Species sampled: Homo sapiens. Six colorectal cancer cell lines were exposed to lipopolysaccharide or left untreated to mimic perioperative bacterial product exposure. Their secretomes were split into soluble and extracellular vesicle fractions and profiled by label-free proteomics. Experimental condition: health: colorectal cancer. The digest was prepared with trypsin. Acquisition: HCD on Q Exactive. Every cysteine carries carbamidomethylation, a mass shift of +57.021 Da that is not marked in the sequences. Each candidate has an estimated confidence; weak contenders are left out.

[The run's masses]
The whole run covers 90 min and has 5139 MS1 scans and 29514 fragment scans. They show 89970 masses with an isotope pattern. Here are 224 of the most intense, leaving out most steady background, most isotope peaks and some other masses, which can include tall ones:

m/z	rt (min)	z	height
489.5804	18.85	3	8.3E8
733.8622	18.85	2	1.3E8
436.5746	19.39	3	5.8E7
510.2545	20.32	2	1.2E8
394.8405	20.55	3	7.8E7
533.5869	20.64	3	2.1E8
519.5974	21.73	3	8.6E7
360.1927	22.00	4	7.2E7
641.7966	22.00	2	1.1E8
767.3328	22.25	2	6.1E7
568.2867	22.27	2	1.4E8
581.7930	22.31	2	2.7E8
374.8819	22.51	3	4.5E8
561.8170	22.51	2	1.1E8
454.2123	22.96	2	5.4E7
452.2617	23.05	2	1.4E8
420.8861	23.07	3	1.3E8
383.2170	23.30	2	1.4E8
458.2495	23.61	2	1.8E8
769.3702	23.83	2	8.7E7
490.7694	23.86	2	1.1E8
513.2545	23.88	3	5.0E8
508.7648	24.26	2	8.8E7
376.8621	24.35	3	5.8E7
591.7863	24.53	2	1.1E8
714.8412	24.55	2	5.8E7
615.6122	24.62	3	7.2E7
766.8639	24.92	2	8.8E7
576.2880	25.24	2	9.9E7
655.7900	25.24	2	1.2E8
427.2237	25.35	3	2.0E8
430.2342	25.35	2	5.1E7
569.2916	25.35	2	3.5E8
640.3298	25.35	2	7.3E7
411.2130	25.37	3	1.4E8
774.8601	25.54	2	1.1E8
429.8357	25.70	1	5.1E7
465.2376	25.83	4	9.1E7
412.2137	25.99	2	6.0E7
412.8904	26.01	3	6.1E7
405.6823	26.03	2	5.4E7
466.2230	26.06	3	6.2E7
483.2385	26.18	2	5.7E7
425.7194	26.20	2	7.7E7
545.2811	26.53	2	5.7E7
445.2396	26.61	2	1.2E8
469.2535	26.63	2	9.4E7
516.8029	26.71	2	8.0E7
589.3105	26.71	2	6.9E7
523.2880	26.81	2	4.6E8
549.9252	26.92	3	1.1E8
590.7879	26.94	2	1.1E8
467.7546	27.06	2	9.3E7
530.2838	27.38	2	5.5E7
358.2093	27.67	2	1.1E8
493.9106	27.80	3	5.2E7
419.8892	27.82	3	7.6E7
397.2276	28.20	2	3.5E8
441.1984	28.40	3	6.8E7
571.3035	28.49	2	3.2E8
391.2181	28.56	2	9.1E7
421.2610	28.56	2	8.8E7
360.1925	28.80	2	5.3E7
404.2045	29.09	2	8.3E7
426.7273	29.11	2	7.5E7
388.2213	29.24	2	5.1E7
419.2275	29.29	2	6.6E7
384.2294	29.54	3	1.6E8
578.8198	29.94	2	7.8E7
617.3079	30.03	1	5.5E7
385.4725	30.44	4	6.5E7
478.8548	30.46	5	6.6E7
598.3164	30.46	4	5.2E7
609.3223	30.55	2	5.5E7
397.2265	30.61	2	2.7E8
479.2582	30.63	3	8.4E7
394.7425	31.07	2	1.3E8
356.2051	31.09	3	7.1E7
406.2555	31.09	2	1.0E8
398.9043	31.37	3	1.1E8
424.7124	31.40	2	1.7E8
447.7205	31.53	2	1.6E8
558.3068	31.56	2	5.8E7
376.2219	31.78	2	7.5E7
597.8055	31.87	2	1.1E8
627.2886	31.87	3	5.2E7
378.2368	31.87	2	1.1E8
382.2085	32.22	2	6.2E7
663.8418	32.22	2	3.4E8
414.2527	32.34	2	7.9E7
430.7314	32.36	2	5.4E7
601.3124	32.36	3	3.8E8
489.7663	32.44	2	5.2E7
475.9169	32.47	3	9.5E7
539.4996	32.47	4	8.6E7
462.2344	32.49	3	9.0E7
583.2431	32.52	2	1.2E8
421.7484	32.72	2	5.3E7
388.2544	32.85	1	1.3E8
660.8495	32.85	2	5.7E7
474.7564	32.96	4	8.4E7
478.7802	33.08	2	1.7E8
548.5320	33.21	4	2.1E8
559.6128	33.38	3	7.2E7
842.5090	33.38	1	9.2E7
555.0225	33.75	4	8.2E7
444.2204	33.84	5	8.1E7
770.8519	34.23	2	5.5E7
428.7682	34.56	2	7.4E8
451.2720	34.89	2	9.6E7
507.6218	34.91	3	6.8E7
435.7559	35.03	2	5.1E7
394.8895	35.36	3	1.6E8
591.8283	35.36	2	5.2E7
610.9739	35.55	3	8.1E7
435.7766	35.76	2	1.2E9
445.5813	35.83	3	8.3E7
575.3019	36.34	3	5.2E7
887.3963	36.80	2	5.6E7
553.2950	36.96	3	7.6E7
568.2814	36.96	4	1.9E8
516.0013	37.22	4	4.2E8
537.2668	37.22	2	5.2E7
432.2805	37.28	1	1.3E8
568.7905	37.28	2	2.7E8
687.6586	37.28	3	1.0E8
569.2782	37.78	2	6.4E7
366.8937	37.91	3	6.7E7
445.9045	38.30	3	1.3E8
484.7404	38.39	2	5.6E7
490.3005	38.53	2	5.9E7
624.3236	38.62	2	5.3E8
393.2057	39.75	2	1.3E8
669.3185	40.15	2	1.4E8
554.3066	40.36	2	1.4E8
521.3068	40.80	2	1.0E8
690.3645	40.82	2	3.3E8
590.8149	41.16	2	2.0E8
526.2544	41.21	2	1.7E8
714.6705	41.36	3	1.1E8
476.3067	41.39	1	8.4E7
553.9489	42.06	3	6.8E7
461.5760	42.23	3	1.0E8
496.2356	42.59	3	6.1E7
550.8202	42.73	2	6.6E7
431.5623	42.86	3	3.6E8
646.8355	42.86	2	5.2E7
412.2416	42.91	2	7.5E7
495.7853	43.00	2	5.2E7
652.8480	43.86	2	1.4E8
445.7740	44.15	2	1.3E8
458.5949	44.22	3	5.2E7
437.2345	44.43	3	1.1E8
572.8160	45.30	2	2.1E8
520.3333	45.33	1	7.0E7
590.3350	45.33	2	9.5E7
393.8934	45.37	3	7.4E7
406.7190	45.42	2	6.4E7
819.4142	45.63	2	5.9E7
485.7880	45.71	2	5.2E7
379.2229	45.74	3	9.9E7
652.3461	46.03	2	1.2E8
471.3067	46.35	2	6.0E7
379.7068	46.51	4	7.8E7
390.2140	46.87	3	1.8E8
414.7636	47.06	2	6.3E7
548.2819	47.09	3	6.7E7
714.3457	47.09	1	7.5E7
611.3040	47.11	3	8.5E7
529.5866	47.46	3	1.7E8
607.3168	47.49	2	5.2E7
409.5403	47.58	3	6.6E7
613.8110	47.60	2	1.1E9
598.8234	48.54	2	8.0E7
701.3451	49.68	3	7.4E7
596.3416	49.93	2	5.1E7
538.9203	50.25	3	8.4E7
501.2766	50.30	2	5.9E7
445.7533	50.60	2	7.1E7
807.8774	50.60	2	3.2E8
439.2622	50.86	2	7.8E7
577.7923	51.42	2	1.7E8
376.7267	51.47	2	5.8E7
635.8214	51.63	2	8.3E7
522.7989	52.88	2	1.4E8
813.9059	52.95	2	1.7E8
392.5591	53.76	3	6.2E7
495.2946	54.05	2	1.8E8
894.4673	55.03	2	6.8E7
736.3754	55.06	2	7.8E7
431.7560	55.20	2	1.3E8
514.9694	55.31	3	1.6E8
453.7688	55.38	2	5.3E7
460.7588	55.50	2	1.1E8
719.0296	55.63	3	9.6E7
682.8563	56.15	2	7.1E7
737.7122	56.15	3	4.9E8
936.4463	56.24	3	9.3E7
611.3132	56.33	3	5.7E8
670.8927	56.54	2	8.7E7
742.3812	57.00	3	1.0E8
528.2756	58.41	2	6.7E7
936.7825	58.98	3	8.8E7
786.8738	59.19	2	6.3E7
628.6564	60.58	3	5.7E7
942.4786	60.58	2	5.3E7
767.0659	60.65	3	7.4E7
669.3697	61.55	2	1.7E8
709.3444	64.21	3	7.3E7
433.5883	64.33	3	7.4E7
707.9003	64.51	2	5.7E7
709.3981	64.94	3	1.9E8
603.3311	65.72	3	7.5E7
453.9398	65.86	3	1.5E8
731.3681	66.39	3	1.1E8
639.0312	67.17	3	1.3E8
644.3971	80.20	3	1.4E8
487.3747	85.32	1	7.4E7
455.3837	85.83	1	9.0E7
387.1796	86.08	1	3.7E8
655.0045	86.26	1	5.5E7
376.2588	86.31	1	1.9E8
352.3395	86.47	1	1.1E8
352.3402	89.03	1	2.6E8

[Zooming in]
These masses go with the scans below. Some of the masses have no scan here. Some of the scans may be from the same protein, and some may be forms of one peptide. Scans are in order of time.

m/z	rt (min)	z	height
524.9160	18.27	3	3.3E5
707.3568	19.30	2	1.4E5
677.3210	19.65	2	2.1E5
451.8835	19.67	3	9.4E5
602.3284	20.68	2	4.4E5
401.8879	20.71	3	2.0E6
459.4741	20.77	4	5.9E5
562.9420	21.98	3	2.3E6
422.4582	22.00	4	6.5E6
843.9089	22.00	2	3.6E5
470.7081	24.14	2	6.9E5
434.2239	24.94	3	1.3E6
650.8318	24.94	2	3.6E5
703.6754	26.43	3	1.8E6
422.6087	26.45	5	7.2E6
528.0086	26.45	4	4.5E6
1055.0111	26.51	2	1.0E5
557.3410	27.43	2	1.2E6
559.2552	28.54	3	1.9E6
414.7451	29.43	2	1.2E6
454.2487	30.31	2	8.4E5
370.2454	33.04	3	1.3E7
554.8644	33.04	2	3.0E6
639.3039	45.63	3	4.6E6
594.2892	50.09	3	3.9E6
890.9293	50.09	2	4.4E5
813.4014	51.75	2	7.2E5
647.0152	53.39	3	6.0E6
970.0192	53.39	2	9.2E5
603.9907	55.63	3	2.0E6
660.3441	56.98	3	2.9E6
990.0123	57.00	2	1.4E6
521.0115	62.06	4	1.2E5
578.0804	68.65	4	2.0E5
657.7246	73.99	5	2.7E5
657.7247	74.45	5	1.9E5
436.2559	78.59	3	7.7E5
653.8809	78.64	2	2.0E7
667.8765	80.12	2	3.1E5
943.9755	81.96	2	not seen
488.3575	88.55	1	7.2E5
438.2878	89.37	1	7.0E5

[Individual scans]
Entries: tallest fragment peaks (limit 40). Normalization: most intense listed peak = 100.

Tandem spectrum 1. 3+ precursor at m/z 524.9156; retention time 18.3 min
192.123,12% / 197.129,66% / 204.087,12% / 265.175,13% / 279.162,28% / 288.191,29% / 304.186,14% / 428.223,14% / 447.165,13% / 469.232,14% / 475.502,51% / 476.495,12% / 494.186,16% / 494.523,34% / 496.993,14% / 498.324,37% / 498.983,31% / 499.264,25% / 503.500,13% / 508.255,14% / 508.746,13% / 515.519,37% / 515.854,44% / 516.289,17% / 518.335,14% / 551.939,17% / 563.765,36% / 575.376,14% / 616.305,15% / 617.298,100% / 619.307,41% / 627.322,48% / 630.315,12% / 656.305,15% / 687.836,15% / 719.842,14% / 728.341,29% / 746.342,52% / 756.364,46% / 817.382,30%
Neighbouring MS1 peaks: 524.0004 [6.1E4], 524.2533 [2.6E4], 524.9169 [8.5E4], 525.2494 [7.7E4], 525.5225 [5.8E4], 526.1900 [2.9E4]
Marked peaks: 617.298: y5; 746.342: y6 +E; 817.382: y7 +A; 428.223: b4; 499.264: b5 +A; 627.322: b6 +Q; 756.364: b7 +E; 728.341: y6-H2O
Sequence: ARAEAQEAEDQQAR - 0.90
Source protein: ProSAAS (PCSK1N, Q9UHG2)

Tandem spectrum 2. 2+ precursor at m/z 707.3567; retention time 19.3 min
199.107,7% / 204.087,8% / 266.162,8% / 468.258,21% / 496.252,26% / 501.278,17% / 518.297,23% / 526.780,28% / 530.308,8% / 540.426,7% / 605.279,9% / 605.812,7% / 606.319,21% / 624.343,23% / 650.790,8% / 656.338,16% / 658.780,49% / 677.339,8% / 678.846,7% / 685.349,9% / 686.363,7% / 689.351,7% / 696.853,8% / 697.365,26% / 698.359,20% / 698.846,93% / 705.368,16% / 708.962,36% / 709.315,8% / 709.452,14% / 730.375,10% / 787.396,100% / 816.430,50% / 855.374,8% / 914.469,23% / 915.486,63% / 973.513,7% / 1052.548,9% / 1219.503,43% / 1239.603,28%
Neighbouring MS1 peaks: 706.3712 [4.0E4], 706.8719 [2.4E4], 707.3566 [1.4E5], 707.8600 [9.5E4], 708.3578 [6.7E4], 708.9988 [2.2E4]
Marked peaks: none made
Sequence: unknown
Several fragments fit a peptide of similar m/z: VTSAHKGPDETLR, 2+, precursor 705.87. Ions: 496.252: b5; 518.297: y4; 624.343: b6; 730.375: y6; 787.396: y7; 915.486: y8; 1052.548: y9

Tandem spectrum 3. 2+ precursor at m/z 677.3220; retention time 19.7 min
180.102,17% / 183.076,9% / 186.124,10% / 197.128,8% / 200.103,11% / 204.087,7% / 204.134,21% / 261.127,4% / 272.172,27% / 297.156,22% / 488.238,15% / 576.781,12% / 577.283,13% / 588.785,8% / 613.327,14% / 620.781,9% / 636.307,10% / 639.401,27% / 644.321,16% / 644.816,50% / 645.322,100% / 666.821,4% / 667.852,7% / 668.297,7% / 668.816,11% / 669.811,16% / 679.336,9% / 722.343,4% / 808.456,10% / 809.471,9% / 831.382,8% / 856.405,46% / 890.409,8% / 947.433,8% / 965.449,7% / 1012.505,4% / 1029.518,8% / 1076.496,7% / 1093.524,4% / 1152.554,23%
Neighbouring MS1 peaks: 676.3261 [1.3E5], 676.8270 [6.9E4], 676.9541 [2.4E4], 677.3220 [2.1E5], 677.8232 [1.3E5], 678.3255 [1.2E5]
Marked peaks: 204.134: y2 +GK; 297.156: y5++ +EM[Oxidation]I; 722.343: y6 +E; 965.449: y8 +DK; 1093.524: y9 +Q; 620.781: y10++ +M[Oxidation]; 261.127: b2 +LM[Oxidation]; 890.409: b7; 186.124: y2-H2O; 947.433: y8-H2O; 1029.518: y9-CH4SO; 1076.496: y9-NH3; 588.785: y10-CH4SO++; 197.128: b2-CH4SO; 645.322: precursor-CH4SO++; 668.816: precursor-NH3++
Sequence: LM[Oxidation]QDKEEM[Oxidation]IGK - 0.99
Source protein: PRKC apoptosis WT1 regulator protein (PAWR, Q96IZ0)

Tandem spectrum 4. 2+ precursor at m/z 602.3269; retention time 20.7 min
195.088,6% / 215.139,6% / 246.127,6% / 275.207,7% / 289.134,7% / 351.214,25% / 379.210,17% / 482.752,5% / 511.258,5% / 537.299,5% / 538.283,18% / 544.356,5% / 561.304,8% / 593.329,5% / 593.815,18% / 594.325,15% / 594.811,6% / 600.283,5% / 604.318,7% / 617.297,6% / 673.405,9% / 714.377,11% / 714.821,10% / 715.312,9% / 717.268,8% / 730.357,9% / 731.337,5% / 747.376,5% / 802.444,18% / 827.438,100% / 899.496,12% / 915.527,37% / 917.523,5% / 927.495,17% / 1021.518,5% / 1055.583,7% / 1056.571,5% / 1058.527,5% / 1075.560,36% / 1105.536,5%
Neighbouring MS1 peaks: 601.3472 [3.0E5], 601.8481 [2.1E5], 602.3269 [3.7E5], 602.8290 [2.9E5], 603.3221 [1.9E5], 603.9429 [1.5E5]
Marked peaks: 544.356: y4; 673.405: y5 +E; 802.444: y6 +E; 915.527: y7 +L; 1075.560: y8 +C; 538.283: y8++; 289.134: b2 +KC; 1058.527: y8-NH3; 593.329: precursor-H2O++; 593.815: precursor-NH3++
Sequence: KCLEELQKR - 0.99
Source protein: Proteasome subunit beta type-2 (PSMB2, P49721)

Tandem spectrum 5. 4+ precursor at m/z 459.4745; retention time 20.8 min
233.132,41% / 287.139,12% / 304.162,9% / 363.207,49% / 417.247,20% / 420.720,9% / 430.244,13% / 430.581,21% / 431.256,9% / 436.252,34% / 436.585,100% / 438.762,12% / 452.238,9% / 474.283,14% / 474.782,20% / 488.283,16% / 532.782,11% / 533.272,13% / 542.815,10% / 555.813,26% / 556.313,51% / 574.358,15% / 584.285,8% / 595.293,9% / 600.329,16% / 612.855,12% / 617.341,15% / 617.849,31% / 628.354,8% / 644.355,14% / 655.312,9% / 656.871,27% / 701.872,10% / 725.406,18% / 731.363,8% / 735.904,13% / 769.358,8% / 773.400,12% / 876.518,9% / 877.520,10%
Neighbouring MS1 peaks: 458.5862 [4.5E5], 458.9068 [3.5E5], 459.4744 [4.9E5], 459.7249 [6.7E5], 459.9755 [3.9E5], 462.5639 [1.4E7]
Marked peaks: 628.354: y5; 725.406: y6 +P; 363.207: y6++; 420.720: y7++ +D; 532.782: y9-NH3++
Sequence: M[Oxidation]KEYGEQIDPSTHRK - 0.60
Source protein: Protein canopy homolog 2 (CNPY2, Q9Y2B0), if the peptide is right

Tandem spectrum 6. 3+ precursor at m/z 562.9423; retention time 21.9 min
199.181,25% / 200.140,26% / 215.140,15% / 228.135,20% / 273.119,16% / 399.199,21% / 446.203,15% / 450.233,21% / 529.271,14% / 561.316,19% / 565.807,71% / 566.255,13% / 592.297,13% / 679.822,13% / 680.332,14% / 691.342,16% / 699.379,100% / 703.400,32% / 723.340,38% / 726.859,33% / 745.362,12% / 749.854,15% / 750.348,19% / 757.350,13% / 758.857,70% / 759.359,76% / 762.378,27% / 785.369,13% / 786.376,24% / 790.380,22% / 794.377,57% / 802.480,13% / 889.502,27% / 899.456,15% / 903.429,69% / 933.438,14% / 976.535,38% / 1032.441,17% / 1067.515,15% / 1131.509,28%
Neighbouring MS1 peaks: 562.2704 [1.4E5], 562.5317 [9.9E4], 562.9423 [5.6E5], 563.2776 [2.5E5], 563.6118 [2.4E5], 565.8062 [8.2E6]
Marked peaks: 399.199: y3 +HDK; 757.350: y6 +KDD; 1032.441: y8 +QM[Oxidation]; 1131.509: y9 +V; 566.255: y9++; 679.822: y11++ +NI; 723.340: y12++ +S; 758.857: y13++ +A; 794.377: y14++ +A; 1067.515: y9-CH4SO; 691.342: y12-CH4SO++; 726.859: y13-CH4SO++; 749.854: y13-H2O++; 750.348: y13-NH3++; 762.378: y14-CH4SO++; 785.369: y14-H2O++; 273.119: ASN internal; 759.359: y13++ isotope
Sequence: VAASNIVQM[Oxidation]KDDHDK - 0.99
Source protein: Proteasome subunit beta type-2 (PSMB2, P49721)

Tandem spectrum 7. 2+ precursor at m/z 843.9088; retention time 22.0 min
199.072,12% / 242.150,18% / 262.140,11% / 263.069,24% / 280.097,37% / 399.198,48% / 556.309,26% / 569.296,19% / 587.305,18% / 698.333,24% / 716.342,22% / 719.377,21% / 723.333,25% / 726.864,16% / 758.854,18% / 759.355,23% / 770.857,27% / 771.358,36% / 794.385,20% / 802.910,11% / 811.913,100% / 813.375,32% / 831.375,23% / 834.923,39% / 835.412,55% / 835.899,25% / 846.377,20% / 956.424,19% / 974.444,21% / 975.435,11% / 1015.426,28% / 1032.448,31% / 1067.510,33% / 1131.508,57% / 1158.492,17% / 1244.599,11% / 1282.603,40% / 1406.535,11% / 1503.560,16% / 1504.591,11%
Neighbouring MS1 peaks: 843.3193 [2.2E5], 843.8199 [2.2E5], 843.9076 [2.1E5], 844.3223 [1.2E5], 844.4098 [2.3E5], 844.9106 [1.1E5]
The same neutral mass as scan 6, in a different charge state and at about the same time. Shared peaks include scan 6's y3, y8, y9, y12++, y13++ and y14++.
Marked peaks: 262.140: y2 +DK; 399.198: y3 +H; 1032.448: y8; 1131.508: y9 +V; 1244.599: y10 +I; 723.333: y12++ +SN; 758.854: y13++ +A; 794.385: y14++ +A; 242.150: b3 +VAA; 556.309: b6 +SNI; 587.305: b11++; 770.857: b14++ +DHD; 1015.426: y8-NH3; 1067.510: y9-CH4SO; 811.913: precursor-CH4SO++; 759.355: y13++ isotope; 771.358: b14++ isotope
Sequence: VAASNIVQM[Oxidation]KDDHDK - 0.99
Source protein: Proteasome subunit beta type-2 (PSMB2, P49721)

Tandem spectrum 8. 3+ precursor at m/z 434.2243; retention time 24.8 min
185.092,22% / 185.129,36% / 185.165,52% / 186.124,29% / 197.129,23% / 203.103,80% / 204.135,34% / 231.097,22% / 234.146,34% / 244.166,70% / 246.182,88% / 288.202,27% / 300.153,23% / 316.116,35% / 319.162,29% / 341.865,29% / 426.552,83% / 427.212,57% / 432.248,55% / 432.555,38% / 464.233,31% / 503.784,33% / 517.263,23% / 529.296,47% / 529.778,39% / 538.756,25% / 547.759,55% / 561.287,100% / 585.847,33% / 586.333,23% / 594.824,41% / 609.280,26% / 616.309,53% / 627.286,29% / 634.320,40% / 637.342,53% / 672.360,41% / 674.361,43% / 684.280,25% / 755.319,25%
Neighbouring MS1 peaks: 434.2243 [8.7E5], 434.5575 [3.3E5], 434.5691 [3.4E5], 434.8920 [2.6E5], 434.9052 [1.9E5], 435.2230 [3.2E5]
Marked peaks: 246.182: y2 +VK; 561.287: y5 +AED; 674.361: y6 +L; 627.286: b5; 609.280: b5-H2O
Sequence: LQHM[Oxidation]TLAEDVK - 0.90
Source protein: N-acylneuraminate-9-phosphatase (NANP, Q8TBE9)

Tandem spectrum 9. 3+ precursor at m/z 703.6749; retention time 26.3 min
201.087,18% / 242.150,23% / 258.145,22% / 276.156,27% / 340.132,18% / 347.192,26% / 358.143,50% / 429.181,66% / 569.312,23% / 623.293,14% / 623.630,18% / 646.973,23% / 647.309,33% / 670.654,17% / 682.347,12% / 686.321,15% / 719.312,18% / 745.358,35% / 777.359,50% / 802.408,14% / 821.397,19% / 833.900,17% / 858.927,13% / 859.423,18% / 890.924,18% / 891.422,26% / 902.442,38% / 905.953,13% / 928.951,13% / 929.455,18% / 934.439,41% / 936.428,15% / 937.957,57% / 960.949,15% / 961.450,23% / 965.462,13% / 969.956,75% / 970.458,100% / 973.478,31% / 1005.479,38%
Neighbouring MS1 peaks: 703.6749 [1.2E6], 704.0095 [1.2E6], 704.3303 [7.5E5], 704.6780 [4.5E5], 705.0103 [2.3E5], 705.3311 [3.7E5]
Compared with scan 6, this peptide measures about 422.20 Da heavier. Shifted by that mass, divided by the ion's charge: scan 6's y3 to 821.397 (y6 here), y9++ to 777.359 (y12++ here), y11++ to 890.924 (y14++ here), y12++ to 934.439 (y15++ here), y13++ to 969.956 (y16++ here).
Marked peaks: 569.312: y4; 821.397: y6 +HD; 936.428: y7 +D; 777.359: y12++; 833.900: y13++ +I; 890.924: y14++ +N; 934.439: y15++ +S; 623.293: y15+++; 969.956: y16++ +A; 646.973: y16+++; 1005.479: y17++ +A; 670.654: y17+++; 242.150: b3 +VAA; 719.312: y11-NH3++; 745.358: y12-CH4SO++; 858.927: y14-CH4SO++; 902.442: y15-CH4SO++; 937.957: y16-CH4SO++; 960.949: y16-H2O++; 961.450: y16-NH3++; 973.478: y17-CH4SO++; 682.347: precursor-CH4SO+++; 623.630: y15+++ isotope; 647.309: y16+++ isotope; 859.423: y14-CH4SO++ isotope; 891.422: y14++ isotope; 970.458: y16++ isotope
Sequence: VAASNIVQM[Oxidation]KDDHDKM[Oxidation]FK - 0.99
Source protein: Proteasome subunit beta type-2 (PSMB2, P49721)

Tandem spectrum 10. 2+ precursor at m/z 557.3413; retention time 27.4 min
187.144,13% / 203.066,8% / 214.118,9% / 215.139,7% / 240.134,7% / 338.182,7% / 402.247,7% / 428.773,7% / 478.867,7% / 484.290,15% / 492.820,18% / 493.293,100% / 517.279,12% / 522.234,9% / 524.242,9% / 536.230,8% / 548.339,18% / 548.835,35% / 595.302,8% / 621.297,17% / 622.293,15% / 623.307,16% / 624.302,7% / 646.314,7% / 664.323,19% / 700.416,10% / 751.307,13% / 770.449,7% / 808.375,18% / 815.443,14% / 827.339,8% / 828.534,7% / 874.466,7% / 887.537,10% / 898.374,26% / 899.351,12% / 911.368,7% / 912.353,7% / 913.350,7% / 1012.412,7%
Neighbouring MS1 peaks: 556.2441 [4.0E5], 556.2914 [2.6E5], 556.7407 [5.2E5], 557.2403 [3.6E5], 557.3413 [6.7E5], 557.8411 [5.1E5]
Marked peaks: 828.534: y7; 492.820: y8++ +R; 484.290: b8++; 548.339: precursor-H2O++; 548.835: precursor-NH3++
Sequence: ERAVELLRK - 0.90
Source protein: Proteasome subunit beta type-2 (PSMB2, P49721)

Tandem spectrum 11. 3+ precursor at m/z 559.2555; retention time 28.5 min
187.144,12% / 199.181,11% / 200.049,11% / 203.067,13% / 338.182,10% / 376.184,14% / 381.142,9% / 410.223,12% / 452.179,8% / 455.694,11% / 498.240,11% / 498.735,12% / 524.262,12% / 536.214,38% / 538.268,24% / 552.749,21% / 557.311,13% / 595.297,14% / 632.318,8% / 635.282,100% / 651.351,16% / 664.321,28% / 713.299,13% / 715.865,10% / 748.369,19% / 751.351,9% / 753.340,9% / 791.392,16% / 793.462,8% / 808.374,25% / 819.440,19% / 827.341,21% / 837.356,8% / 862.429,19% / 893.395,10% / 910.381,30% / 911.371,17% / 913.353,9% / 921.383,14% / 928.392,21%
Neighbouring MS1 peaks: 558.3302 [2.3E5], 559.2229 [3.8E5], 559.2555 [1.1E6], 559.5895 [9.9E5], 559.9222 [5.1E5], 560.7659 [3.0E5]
Marked peaks: 376.184: y3 +NS[Formyl]K; 536.214: y4 +C; 635.282: y5 +V; 748.369: y6 +I; 713.299: b7; 827.341: b8 +N; 928.392: b9 +T; 910.381: b9-H2O; 911.371: b9-NH3; 455.694: b9-H2O++
Sequence: FNAHGDANTIVCNS[Formyl]K - 0.40
Source protein: Galectin-1 (LGALS1, P09382), if the peptide is right

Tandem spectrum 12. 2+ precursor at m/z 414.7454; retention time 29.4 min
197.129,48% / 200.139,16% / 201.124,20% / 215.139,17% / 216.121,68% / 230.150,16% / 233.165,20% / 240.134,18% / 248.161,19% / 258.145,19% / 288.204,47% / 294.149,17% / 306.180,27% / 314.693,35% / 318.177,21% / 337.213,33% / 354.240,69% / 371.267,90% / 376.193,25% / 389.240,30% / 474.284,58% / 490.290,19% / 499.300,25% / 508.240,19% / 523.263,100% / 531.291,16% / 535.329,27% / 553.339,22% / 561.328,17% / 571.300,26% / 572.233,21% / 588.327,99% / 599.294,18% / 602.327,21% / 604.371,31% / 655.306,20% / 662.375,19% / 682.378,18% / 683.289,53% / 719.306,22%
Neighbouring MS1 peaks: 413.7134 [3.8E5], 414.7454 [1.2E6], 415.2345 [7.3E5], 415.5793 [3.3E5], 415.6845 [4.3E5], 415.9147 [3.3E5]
Marked peaks: 389.240: y3 +LEK; 604.371: y5 +SK; 553.339: b5; 682.378: b6 +E; 258.145: y2-H2O; 294.149: b3-H2O; 535.329: b5-H2O; 197.129: a2
Sequence: [Gln->pyro-Glu]-QLSKLEK - 0.95
Source protein: D-aminoacyl-tRNA deacylase 1 (DTD1, Q8TEA8)

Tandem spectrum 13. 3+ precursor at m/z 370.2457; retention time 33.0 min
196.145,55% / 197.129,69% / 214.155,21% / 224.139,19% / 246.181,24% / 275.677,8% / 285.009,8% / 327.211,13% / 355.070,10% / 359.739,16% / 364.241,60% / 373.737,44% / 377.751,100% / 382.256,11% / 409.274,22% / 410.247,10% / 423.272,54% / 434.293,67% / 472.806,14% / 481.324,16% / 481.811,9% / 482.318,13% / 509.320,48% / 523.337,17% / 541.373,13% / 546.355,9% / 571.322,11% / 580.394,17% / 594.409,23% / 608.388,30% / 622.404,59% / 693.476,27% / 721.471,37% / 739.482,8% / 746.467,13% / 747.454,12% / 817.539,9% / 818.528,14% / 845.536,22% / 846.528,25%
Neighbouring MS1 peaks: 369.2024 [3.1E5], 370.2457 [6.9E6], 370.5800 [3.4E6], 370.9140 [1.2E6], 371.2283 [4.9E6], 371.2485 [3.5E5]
Marked peaks: 246.181: y2 +VK; 541.373: y5 +PVV; 377.751: y7++ +GR; 434.293: y8++ +I; 481.811: b9++; 482.318: y9-NH3++; 224.139: b2-H2O; 275.677: b5-H2O++; 746.467: b7-H2O; 747.454: b7-NH3; 373.737: b7-H2O++; 845.536: b8-H2O; 846.528: b8-NH3; 423.272: b8-H2O++; 472.806: b9-H2O++; 214.155: a2; 364.241: precursor-H2O+++; 197.129: PV internal; 327.211: IGR internal
Sequence: QIIGRPVVVK - 0.99
Source protein: U6 snRNA-associated Sm-like protein LSm6 (LSM6, P62312)

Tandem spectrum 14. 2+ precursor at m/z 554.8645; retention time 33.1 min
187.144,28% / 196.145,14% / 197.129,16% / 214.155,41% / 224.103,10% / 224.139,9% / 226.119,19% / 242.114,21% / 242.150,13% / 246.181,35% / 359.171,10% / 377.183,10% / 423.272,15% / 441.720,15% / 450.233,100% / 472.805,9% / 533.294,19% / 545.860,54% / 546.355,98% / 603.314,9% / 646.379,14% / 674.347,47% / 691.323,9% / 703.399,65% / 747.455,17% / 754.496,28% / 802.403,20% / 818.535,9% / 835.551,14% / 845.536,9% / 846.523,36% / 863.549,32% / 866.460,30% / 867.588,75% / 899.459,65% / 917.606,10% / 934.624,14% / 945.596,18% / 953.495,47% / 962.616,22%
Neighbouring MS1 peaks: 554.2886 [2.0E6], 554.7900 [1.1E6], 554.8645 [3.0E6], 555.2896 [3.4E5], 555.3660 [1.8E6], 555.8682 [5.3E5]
Marked peaks: 246.181: y2 +VK; 754.496: y7; 867.588: y8 +I; 242.150: b2 +QI; 863.549: b8; 962.616: b9 +V; 224.139: b2-H2O; 747.455: b7-NH3; 845.536: b8-H2O; 846.523: b8-NH3; 423.272: b8-H2O++; 945.596: b9-NH3; 472.805: b9-H2O++; 214.155: a2; 835.551: a8; 934.624: a9; 545.860: precursor-H2O++; 546.355: precursor-NH3++; 197.129: PV internal
Sequence: QIIGRPVVVK - 0.90
Source protein: U6 snRNA-associated Sm-like protein LSm6 (LSM6, P62312)

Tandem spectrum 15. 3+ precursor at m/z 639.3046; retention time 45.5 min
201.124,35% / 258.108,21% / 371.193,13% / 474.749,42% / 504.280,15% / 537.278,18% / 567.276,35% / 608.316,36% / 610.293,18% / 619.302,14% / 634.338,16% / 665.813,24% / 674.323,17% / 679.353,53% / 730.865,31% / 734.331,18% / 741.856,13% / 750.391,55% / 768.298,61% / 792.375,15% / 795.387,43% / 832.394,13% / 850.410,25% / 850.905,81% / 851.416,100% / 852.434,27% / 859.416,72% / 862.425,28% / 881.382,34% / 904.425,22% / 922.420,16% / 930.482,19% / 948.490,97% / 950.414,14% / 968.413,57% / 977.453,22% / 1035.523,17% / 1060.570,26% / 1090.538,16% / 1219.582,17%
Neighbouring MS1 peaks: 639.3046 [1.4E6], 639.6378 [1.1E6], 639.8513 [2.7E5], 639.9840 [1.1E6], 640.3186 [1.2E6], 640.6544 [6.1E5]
Marked peaks: 537.278: y4; 608.316: y5 +A; 679.353: y6 +A; 750.391: y7 +A; 948.490: y9 +PT; 474.749: y9++; 1035.523: y10 +S; 768.298: b6; 881.382: b7 +L; 968.413: b8 +S; 930.482: y9-H2O
Sequence: M[Oxidation]RN[Deamidated]GYELSPTAAANFTR - 0.85
Source protein: Proteasome subunit beta type-2 (PSMB2, P49721)

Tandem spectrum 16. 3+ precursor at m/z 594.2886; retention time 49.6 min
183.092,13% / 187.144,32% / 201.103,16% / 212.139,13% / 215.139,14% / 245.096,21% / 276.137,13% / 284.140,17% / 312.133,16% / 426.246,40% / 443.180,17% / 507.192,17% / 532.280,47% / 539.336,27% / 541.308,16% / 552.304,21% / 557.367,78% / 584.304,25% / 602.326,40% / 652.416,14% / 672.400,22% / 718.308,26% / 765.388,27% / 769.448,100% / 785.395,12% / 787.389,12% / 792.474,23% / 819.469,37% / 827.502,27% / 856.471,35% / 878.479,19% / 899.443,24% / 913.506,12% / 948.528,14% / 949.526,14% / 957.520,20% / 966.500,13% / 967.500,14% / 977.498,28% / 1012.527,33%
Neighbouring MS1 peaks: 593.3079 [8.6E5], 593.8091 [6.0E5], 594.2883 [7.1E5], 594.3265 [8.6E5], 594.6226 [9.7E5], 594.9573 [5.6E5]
Marked peaks: 187.144: y3++ +LLK; 557.367: y5 +PS; 672.400: y6 +D; 819.469: y7 +F; 966.500: y8 +M[Oxidation]; 532.280: y9++ +P; 276.137: b2 +M[Oxidation]K; 718.308: b6; 212.139: b2-CH4SO; 443.180: PDET internal; 507.192: PM[Oxidation]FD internal; 967.500: y8 isotope
Sequence: M[Oxidation]KPDETPM[Oxidation]FDPSLLK - 0.99
Source protein: Glucosamine 6-phosphate N-acetyltransferase (GNPNAT1, Q96EK6)

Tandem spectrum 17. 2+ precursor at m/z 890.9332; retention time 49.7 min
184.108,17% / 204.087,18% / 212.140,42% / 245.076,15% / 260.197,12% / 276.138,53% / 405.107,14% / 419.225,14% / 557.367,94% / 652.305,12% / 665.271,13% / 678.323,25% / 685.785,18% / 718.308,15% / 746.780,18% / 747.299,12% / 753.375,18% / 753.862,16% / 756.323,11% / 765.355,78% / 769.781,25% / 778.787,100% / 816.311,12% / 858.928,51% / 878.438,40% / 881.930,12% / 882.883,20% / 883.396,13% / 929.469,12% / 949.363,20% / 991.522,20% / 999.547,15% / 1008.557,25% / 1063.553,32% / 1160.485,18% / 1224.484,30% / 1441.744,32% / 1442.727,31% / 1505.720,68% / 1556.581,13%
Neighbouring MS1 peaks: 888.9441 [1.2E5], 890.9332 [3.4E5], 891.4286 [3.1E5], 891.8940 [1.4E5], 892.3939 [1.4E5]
The same neutral mass as scan 16, in a different charge state and at about the same time. The peaks in common include scan 16's b2, b6 and y5.
Marked peaks: 260.197: y2 +LK; 557.367: y5 +PSL; 1063.553: y9; 1505.720: y13; 276.138: b2 +M[Oxidation]K; 718.308: b6; 1224.484: b10; 999.547: y9-CH4SO; 212.140: b2-CH4SO; 858.928: precursor-CH4SO++; 881.930: precursor-H2O++
Sequence: M[Oxidation]KPDETPM[Oxidation]FDPSLLK - 0.90
Source protein: Glucosamine 6-phosphate N-acetyltransferase (GNPNAT1, Q96EK6)

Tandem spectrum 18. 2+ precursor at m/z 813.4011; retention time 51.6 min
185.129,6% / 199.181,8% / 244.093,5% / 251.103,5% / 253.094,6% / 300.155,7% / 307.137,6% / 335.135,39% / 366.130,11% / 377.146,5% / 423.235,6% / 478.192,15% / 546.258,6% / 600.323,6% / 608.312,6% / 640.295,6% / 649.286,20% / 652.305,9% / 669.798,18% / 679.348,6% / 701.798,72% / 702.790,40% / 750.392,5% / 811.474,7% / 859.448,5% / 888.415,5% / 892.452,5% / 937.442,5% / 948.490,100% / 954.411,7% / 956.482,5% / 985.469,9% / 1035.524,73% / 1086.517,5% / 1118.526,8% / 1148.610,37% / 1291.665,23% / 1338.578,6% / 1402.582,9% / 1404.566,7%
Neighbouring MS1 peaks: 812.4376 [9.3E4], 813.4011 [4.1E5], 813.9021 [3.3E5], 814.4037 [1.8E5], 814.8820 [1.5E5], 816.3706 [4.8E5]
Relative to scan 15, this peptide measures about 290.10 Da lighter. The peaks in common include that scan's y5, y6, y7, y9 and y10. Moved by the same mass: scan 15's b6 to 478.192 (b4 here).
Marked peaks: 423.235: y3 +FTR; 608.312: y5 +AN; 679.348: y6 +A; 750.392: y7 +A; 948.490: y9 +PT; 1035.524: y10 +S; 1148.610: y11 +L; 1291.665: y12 +E[Methyl]; 335.135: b3 +NGY; 478.192: b4 +E[Methyl]; 307.137: a3
Sequence: NGYE[Methyl]LSPTAAANFTR - 0.90
Source protein: Proteasome subunit beta type-2 (PSMB2, P49721)

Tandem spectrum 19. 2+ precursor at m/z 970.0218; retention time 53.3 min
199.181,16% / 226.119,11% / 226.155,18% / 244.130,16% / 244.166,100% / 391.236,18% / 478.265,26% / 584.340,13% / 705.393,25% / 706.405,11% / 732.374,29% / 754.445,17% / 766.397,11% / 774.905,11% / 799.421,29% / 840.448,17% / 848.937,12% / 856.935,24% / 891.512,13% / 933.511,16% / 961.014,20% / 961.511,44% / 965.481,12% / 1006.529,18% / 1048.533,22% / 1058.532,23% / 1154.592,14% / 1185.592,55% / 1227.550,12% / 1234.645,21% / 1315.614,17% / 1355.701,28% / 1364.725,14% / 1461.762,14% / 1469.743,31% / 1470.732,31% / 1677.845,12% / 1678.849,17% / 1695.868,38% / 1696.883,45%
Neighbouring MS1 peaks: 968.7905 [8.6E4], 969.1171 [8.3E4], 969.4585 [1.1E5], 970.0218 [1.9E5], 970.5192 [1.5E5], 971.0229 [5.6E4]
Marked peaks: 244.166: y2 +PK; 391.236: y3 +F; 478.265: y4 +S; 705.393: y6 +NI; 933.511: y8 +LD; 1048.533: y9 +D; 1185.592: y10 +H; 1355.701: y12 +GI; 1469.743: y13 +N; 799.421: y14++ +K; 856.935: y15++ +D; 584.340: b5; 754.445: b7 +GI; 891.512: b8 +H; 1006.529: b9 +D; 1234.645: b11 +LD; 1461.762: b13 +NI; 774.905: b14++ +S; 1695.868: b15 +F; 226.155: y2-H2O; 766.397: b14-NH3++; 1677.845: b15-H2O; 1678.849: b15-NH3; 199.181: a2; 961.014: precursor-H2O++; 961.511: precursor-NH3++; 244.130: DK internal; 1696.883: b15 isotope
Sequence: IIDKNGIHDLDNISFPK - 0.99
Source protein: Proteasome subunit beta type-2 (PSMB2, P49721)

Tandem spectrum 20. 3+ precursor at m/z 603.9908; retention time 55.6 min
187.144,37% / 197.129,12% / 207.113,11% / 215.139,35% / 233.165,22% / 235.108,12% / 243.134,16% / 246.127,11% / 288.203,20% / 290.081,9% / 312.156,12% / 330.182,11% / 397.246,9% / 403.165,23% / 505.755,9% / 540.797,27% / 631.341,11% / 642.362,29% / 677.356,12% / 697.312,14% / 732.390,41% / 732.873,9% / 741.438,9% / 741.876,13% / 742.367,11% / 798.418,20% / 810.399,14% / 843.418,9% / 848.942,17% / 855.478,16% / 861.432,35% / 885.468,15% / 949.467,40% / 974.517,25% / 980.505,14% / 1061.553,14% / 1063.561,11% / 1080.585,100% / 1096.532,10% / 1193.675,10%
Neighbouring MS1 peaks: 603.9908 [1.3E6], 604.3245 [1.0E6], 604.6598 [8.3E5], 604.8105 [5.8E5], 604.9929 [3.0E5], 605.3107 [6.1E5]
Marked peaks: 642.362: y5; 741.438: y6 +V; 855.478: y7 +N; 1080.585: y9 +PQ; 540.797: y9++; 1193.675: y10 +L; 677.356: y11++ +C; 741.876: y12++ +E; 798.418: y13++ +L; 848.942: y14++ +T; 215.139: b2 +IT; 1063.561: y9-NH3; 732.873: y12-H2O++; 197.129: b2-H2O; 187.144: a2; 243.134: LE internal; 290.081: EC internal; 403.165: LEC internal
Sequence: ITLECLPQNVGFYKK - 0.99
Source protein: Glucosamine 6-phosphate N-acetyltransferase (GNPNAT1, Q96EK6)

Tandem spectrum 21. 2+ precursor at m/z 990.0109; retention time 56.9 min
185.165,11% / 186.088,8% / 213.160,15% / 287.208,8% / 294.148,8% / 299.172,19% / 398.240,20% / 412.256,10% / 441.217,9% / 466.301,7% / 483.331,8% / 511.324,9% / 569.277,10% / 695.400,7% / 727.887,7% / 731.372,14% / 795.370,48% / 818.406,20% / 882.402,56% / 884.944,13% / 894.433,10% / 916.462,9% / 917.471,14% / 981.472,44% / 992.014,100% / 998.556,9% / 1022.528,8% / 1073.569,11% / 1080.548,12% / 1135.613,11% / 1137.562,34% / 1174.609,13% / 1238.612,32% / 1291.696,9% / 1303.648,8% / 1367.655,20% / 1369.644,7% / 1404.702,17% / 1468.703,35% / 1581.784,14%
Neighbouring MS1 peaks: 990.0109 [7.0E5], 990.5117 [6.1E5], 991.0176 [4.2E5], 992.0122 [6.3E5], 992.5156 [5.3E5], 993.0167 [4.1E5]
Marked peaks: 294.148: y2 +M[Oxidation]K; 441.217: y3 +F; 569.277: y4 +Q; 795.370: y6 +PE; 882.402: y7 +S; 981.472: y8 +V; 1080.548: y9 +V; 1137.562: y10 +G; 1238.612: y11 +T; 1367.655: y12 +E; 1468.703: y13 +T; 1581.784: y14 +L; 213.160: b2 +VL; 398.240: b4 +GQ; 511.324: b5 +L; 998.556: b10; 731.372: y6-CH4SO; 818.406: y7-CH4SO; 917.471: y8-CH4SO; 1073.569: y10-CH4SO; 1174.609: y11-CH4SO; 1303.648: y12-CH4SO; 1404.702: y13-CH4SO; 185.165: a2; 483.331: a5; 186.088: GQ internal; 299.172: LGQ internal; 412.256: LGQL internal
Sequence: VLGQLTETGVVSPEQFM[Oxidation]K - 0.99
Source protein: Glucosamine 6-phosphate N-acetyltransferase (GNPNAT1, Q96EK6)

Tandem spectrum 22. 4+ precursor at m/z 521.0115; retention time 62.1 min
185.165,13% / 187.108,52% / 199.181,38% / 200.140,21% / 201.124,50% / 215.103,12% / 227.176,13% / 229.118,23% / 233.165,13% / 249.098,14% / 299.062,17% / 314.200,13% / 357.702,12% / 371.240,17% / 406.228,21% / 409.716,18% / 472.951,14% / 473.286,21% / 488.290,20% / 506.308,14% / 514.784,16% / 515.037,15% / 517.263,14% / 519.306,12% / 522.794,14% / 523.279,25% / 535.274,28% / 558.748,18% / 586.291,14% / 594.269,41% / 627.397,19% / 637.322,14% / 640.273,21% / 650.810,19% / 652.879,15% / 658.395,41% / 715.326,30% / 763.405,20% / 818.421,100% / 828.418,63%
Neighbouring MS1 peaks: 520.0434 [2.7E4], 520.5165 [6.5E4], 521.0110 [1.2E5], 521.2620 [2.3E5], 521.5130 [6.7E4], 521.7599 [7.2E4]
Marked peaks: 406.228: y4; 535.274: y5 +E; 558.748: b10++; 594.269: b11++ +A; 650.810: b12++ +I; 200.140: y2-H2O; 201.124: y2-NH3; 517.263: y5-H2O
Sequence: DAKDYADSIHAIFVETSAK - 0.90
Source protein: Ras-related protein Rab-22A (RAB22A, Q9UL26)

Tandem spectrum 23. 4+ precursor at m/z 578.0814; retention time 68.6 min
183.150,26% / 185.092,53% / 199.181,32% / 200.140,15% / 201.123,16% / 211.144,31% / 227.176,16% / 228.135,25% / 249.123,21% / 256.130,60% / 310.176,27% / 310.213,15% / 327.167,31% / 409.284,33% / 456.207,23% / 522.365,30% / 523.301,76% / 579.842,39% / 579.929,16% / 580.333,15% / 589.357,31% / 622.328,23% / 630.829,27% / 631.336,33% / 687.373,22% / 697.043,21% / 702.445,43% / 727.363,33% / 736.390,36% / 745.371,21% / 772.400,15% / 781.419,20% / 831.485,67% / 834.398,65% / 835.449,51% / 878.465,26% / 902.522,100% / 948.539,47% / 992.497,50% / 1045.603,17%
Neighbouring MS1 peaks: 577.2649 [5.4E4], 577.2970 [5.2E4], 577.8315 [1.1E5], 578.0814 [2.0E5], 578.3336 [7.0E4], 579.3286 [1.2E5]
Marked peaks: 622.328: y6; 834.398: y8 +PD; 630.829: y12++; 687.373: y13++ +L; 781.419: y15++ +ST; 211.144: b2 +LP; 310.213: b3 +V; 409.284: b4 +V; 522.365: b5 +L; 200.140: y2-H2O; 201.123: y2-NH3; 772.400: y15-H2O++; 183.150: a2; 631.336: y12++ isotope
Sequence: LPVVLPQSTLNLAKPDFGAEAK isolated at M+1 - 0.90
Source protein: Serine protease 23 (PRSS23, O95084)

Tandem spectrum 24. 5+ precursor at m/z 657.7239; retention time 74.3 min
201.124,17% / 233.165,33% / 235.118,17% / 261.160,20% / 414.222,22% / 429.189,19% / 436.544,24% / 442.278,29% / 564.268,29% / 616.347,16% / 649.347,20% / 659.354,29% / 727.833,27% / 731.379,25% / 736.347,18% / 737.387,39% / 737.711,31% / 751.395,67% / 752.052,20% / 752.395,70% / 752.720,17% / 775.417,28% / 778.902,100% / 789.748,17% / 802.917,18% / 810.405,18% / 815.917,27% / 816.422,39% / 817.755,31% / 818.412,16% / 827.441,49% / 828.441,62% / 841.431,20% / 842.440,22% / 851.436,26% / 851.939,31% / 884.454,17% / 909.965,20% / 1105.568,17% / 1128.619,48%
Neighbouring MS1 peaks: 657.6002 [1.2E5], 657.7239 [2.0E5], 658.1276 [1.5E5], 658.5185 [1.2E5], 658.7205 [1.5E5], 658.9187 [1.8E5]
Marked peaks: 649.347: y10++; 751.395: y12++ +GF; 815.917: y13++ +E; 851.436: y14++ +A; 564.268: b10++; 727.833: b13++ +PTE; 842.440: y14-H2O++; 816.422: y13++ isotope; 851.939: y14++ isotope
Sequence: GNKPDFHLAM[Oxidation]PTEQAEGFYNSFLEQLRK isolated at M+1 - 0.55
Source protein: D-aminoacyl-tRNA deacylase 1 (DTD1, Q8TEA8), if the peptide is right

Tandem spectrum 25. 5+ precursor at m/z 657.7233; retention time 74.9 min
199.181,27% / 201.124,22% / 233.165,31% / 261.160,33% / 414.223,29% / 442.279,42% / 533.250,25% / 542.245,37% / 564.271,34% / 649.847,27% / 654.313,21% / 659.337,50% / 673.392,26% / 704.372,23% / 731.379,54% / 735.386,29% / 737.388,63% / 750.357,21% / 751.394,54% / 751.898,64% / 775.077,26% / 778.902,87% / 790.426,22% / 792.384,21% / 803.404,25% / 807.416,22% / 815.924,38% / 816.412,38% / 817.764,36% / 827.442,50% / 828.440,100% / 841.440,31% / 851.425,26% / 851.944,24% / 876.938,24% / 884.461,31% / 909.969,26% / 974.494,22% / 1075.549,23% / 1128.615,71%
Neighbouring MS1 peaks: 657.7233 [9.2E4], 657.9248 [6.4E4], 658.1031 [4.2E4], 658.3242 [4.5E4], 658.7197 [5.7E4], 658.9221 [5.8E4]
Marked peaks: 673.392: y5; 751.394: y12++; 815.924: y13++ +E; 851.425: y14++ +A; 792.384: y20+++; 564.271: b10++; 807.416: y13-NH3++; 654.313: b12-H2O++; 751.898: y12++ isotope
Sequence: GNKPDFHLAM[Oxidation]PTEQAEGFYNSFLEQLRK isolated at M+1 - 0.55
Source protein: D-aminoacyl-tRNA deacylase 1 (DTD1, Q8TEA8), if the peptide is right

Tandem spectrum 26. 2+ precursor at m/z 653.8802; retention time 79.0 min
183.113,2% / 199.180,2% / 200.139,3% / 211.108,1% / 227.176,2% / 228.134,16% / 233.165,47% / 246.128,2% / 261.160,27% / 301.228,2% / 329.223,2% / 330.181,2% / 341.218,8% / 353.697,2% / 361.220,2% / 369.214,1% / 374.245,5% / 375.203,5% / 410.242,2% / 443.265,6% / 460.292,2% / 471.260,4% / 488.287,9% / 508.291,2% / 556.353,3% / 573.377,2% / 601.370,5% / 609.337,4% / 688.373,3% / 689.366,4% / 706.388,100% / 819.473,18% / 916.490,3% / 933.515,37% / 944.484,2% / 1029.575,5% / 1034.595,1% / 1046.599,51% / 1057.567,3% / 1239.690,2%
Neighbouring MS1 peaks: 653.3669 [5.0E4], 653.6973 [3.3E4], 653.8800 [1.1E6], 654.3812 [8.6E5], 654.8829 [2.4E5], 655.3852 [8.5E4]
Marked peaks: 361.220: y3 +SVR; 508.291: y4 +F; 609.337: y5 +T; 706.388: y6 +P; 353.697: y6++; 819.473: y7 +L; 410.242: y7++; 933.515: y8 +N; 1046.599: y9 +L; 261.160: b2 +FI; 374.245: b3 +L; 488.287: b4 +N; 601.370: b5 +L; 688.373: y6-H2O; 689.366: y6-NH3; 916.490: y8-NH3; 1029.575: y9-NH3; 471.260: b4-NH3; 233.165: a2; 460.292: a4; 573.377: a5; 199.180: IL-CO internal; 200.139: LN-CO internal; 227.176: IL internal; 228.134: LN internal; 341.218: ILN internal
Sequence: FILNLPTFSVR - 0.99
Source protein: Proteasome subunit beta type-2 (PSMB2, P49721)

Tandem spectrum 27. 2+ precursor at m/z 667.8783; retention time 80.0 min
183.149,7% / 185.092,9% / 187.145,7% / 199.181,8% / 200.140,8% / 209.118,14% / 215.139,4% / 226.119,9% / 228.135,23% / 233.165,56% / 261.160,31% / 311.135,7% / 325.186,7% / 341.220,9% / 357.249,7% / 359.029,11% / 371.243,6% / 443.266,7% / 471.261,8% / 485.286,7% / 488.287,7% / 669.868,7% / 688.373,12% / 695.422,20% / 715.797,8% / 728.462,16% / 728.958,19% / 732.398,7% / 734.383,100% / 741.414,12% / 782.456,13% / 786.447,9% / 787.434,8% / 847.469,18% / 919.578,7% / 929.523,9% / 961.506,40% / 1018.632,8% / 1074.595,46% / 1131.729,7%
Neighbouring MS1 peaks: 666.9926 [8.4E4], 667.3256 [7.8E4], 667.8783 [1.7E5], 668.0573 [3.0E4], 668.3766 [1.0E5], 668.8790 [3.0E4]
Marked peaks: 734.383: y6; 847.469: y7 +L; 961.506: y8 +N; 1074.595: y9 +L; 261.160: b2 +FI; 488.287: b4 +LN; 471.261: b4-NH3; 929.523: b8-NH3; 233.165: a2; 200.140: LN-CO internal; 228.135: LN internal; 325.186: NLP internal; 341.220: ILN internal
Sequence: FILNLPTFS[Formyl]VR - 0.25; FILNLPT[Formyl]FSVR - 0.15
Source protein: Proteasome subunit beta type-2 (PSMB2, P49721), if the peptide is right

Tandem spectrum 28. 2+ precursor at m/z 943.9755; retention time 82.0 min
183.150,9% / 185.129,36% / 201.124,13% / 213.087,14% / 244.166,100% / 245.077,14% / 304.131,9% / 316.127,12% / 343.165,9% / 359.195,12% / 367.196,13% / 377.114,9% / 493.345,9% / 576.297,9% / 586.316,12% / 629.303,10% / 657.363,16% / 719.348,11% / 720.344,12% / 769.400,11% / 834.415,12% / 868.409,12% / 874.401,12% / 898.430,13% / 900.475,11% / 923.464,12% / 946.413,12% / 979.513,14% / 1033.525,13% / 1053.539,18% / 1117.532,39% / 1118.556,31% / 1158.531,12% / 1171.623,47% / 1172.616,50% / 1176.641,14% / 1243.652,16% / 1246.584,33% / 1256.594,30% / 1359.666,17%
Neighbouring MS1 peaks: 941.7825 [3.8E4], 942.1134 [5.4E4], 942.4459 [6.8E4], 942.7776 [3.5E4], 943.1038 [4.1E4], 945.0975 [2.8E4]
Marked peaks: 244.166: y2 +PK; 359.195: y3 +D; 586.316: y5 +QV; 657.363: y6 +A; 1117.532: y9 +W[Dioxidation]EI; 1246.584: y10 +E; 1359.666: y11 +L; 185.129: b2 +AL
Sequence: ALVDELEW[Dioxidation]EIAQVDPK - 0.85
Source protein: Protein canopy homolog 2 (CNPY2, Q9Y2B0)

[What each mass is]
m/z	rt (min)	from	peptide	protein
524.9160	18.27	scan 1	ARAEAQEAEDQQAR	PCSK1N
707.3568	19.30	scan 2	no label	-
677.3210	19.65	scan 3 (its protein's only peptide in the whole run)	LM[Oxidation]QDKEEM[Oxidation]IGK	PAWR (rests on one peptide)
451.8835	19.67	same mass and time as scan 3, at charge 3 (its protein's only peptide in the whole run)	LM[Oxidation]QDKEEM[Oxidation]IGK	PAWR (rests on one peptide)
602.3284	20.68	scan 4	KCLEELQKR	PSMB2
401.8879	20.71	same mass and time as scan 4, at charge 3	KCLEELQKR	PSMB2
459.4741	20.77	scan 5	M[Oxidation]KEYGEQIDPSTHRK (uncertain)	CNPY2, if the peptide is right
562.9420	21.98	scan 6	VAASNIVQM[Oxidation]KDDHDK	PSMB2
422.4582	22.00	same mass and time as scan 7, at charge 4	VAASNIVQM[Oxidation]KDDHDK	PSMB2
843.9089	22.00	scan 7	VAASNIVQM[Oxidation]KDDHDK	PSMB2
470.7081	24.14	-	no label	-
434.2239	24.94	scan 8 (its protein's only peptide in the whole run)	LQHM[Oxidation]TLAEDVK	NANP (rests on one peptide)
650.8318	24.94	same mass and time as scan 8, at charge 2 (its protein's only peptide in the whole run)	LQHM[Oxidation]TLAEDVK	NANP (rests on one peptide)
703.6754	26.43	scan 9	VAASNIVQM[Oxidation]KDDHDKM[Oxidation]FK	PSMB2
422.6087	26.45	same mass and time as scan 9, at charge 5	VAASNIVQM[Oxidation]KDDHDKM[Oxidation]FK	PSMB2
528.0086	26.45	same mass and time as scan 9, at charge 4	VAASNIVQM[Oxidation]KDDHDKM[Oxidation]FK	PSMB2
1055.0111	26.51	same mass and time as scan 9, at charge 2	VAASNIVQM[Oxidation]KDDHDKM[Oxidation]FK	PSMB2
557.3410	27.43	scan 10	ERAVELLRK	PSMB2
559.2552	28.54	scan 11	FNAHGDANTIVCNS[Formyl]K (only a guess)	LGALS1, if the peptide is right
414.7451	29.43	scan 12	[Gln->pyro-Glu]-QLSKLEK	DTD1
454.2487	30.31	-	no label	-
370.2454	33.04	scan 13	QIIGRPVVVK	LSM6
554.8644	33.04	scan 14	QIIGRPVVVK	LSM6
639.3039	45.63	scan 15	M[Oxidation]RN[Deamidated]GYELSPTAAANFTR	PSMB2
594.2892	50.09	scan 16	M[Oxidation]KPDETPM[Oxidation]FDPSLLK	GNPNAT1
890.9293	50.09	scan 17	M[Oxidation]KPDETPM[Oxidation]FDPSLLK	GNPNAT1
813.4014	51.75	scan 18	NGYE[Methyl]LSPTAAANFTR	PSMB2
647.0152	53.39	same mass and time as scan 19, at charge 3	IIDKNGIHDLDNISFPK	PSMB2
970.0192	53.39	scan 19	IIDKNGIHDLDNISFPK	PSMB2
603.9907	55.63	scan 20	ITLECLPQNVGFYKK	GNPNAT1
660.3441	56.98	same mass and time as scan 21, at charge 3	VLGQLTETGVVSPEQFM[Oxidation]K	GNPNAT1
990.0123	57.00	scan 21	VLGQLTETGVVSPEQFM[Oxidation]K	GNPNAT1
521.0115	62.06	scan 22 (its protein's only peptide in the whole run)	DAKDYADSIHAIFVETSAK	RAB22A (rests on one peptide)
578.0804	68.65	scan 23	LPVVLPQSTLNLAKPDFGAEAK isolated at M+1	PRSS23
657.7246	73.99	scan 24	GNKPDFHLAM[Oxidation]PTEQAEGFYNSFLEQLRK isolated at M+1 (uncertain)	DTD1, if the peptide is right
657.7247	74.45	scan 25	GNKPDFHLAM[Oxidation]PTEQAEGFYNSFLEQLRK isolated at M+1 (uncertain)	DTD1, if the peptide is right
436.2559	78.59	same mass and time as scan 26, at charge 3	FILNLPTFSVR	PSMB2
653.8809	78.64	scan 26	FILNLPTFSVR	PSMB2
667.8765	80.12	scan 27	FILNLPTFS[Formyl]VR (only a guess)	PSMB2, if the peptide is right
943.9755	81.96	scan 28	ALVDELEW[Dioxidation]EIAQVDPK	CNPY2
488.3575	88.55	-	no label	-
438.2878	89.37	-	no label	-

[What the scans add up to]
- Scans 4, 6, 7, 9, 10, 15, 18, 19 and 26: 8 peptides of Proteasome subunit beta type-2 (PSMB2, P49721). These scans cover residues 20-37, 69-85 and 154-198 of its 201 residues. Scan 27 may belong here too.
- Scans 16, 17, 20 and 21: 3 peptides of Glucosamine 6-phosphate N-acetyltransferase (GNPNAT1, Q96EK6). These scans cover residues 1-15, 56-73 and 153-167 of its 184 residues.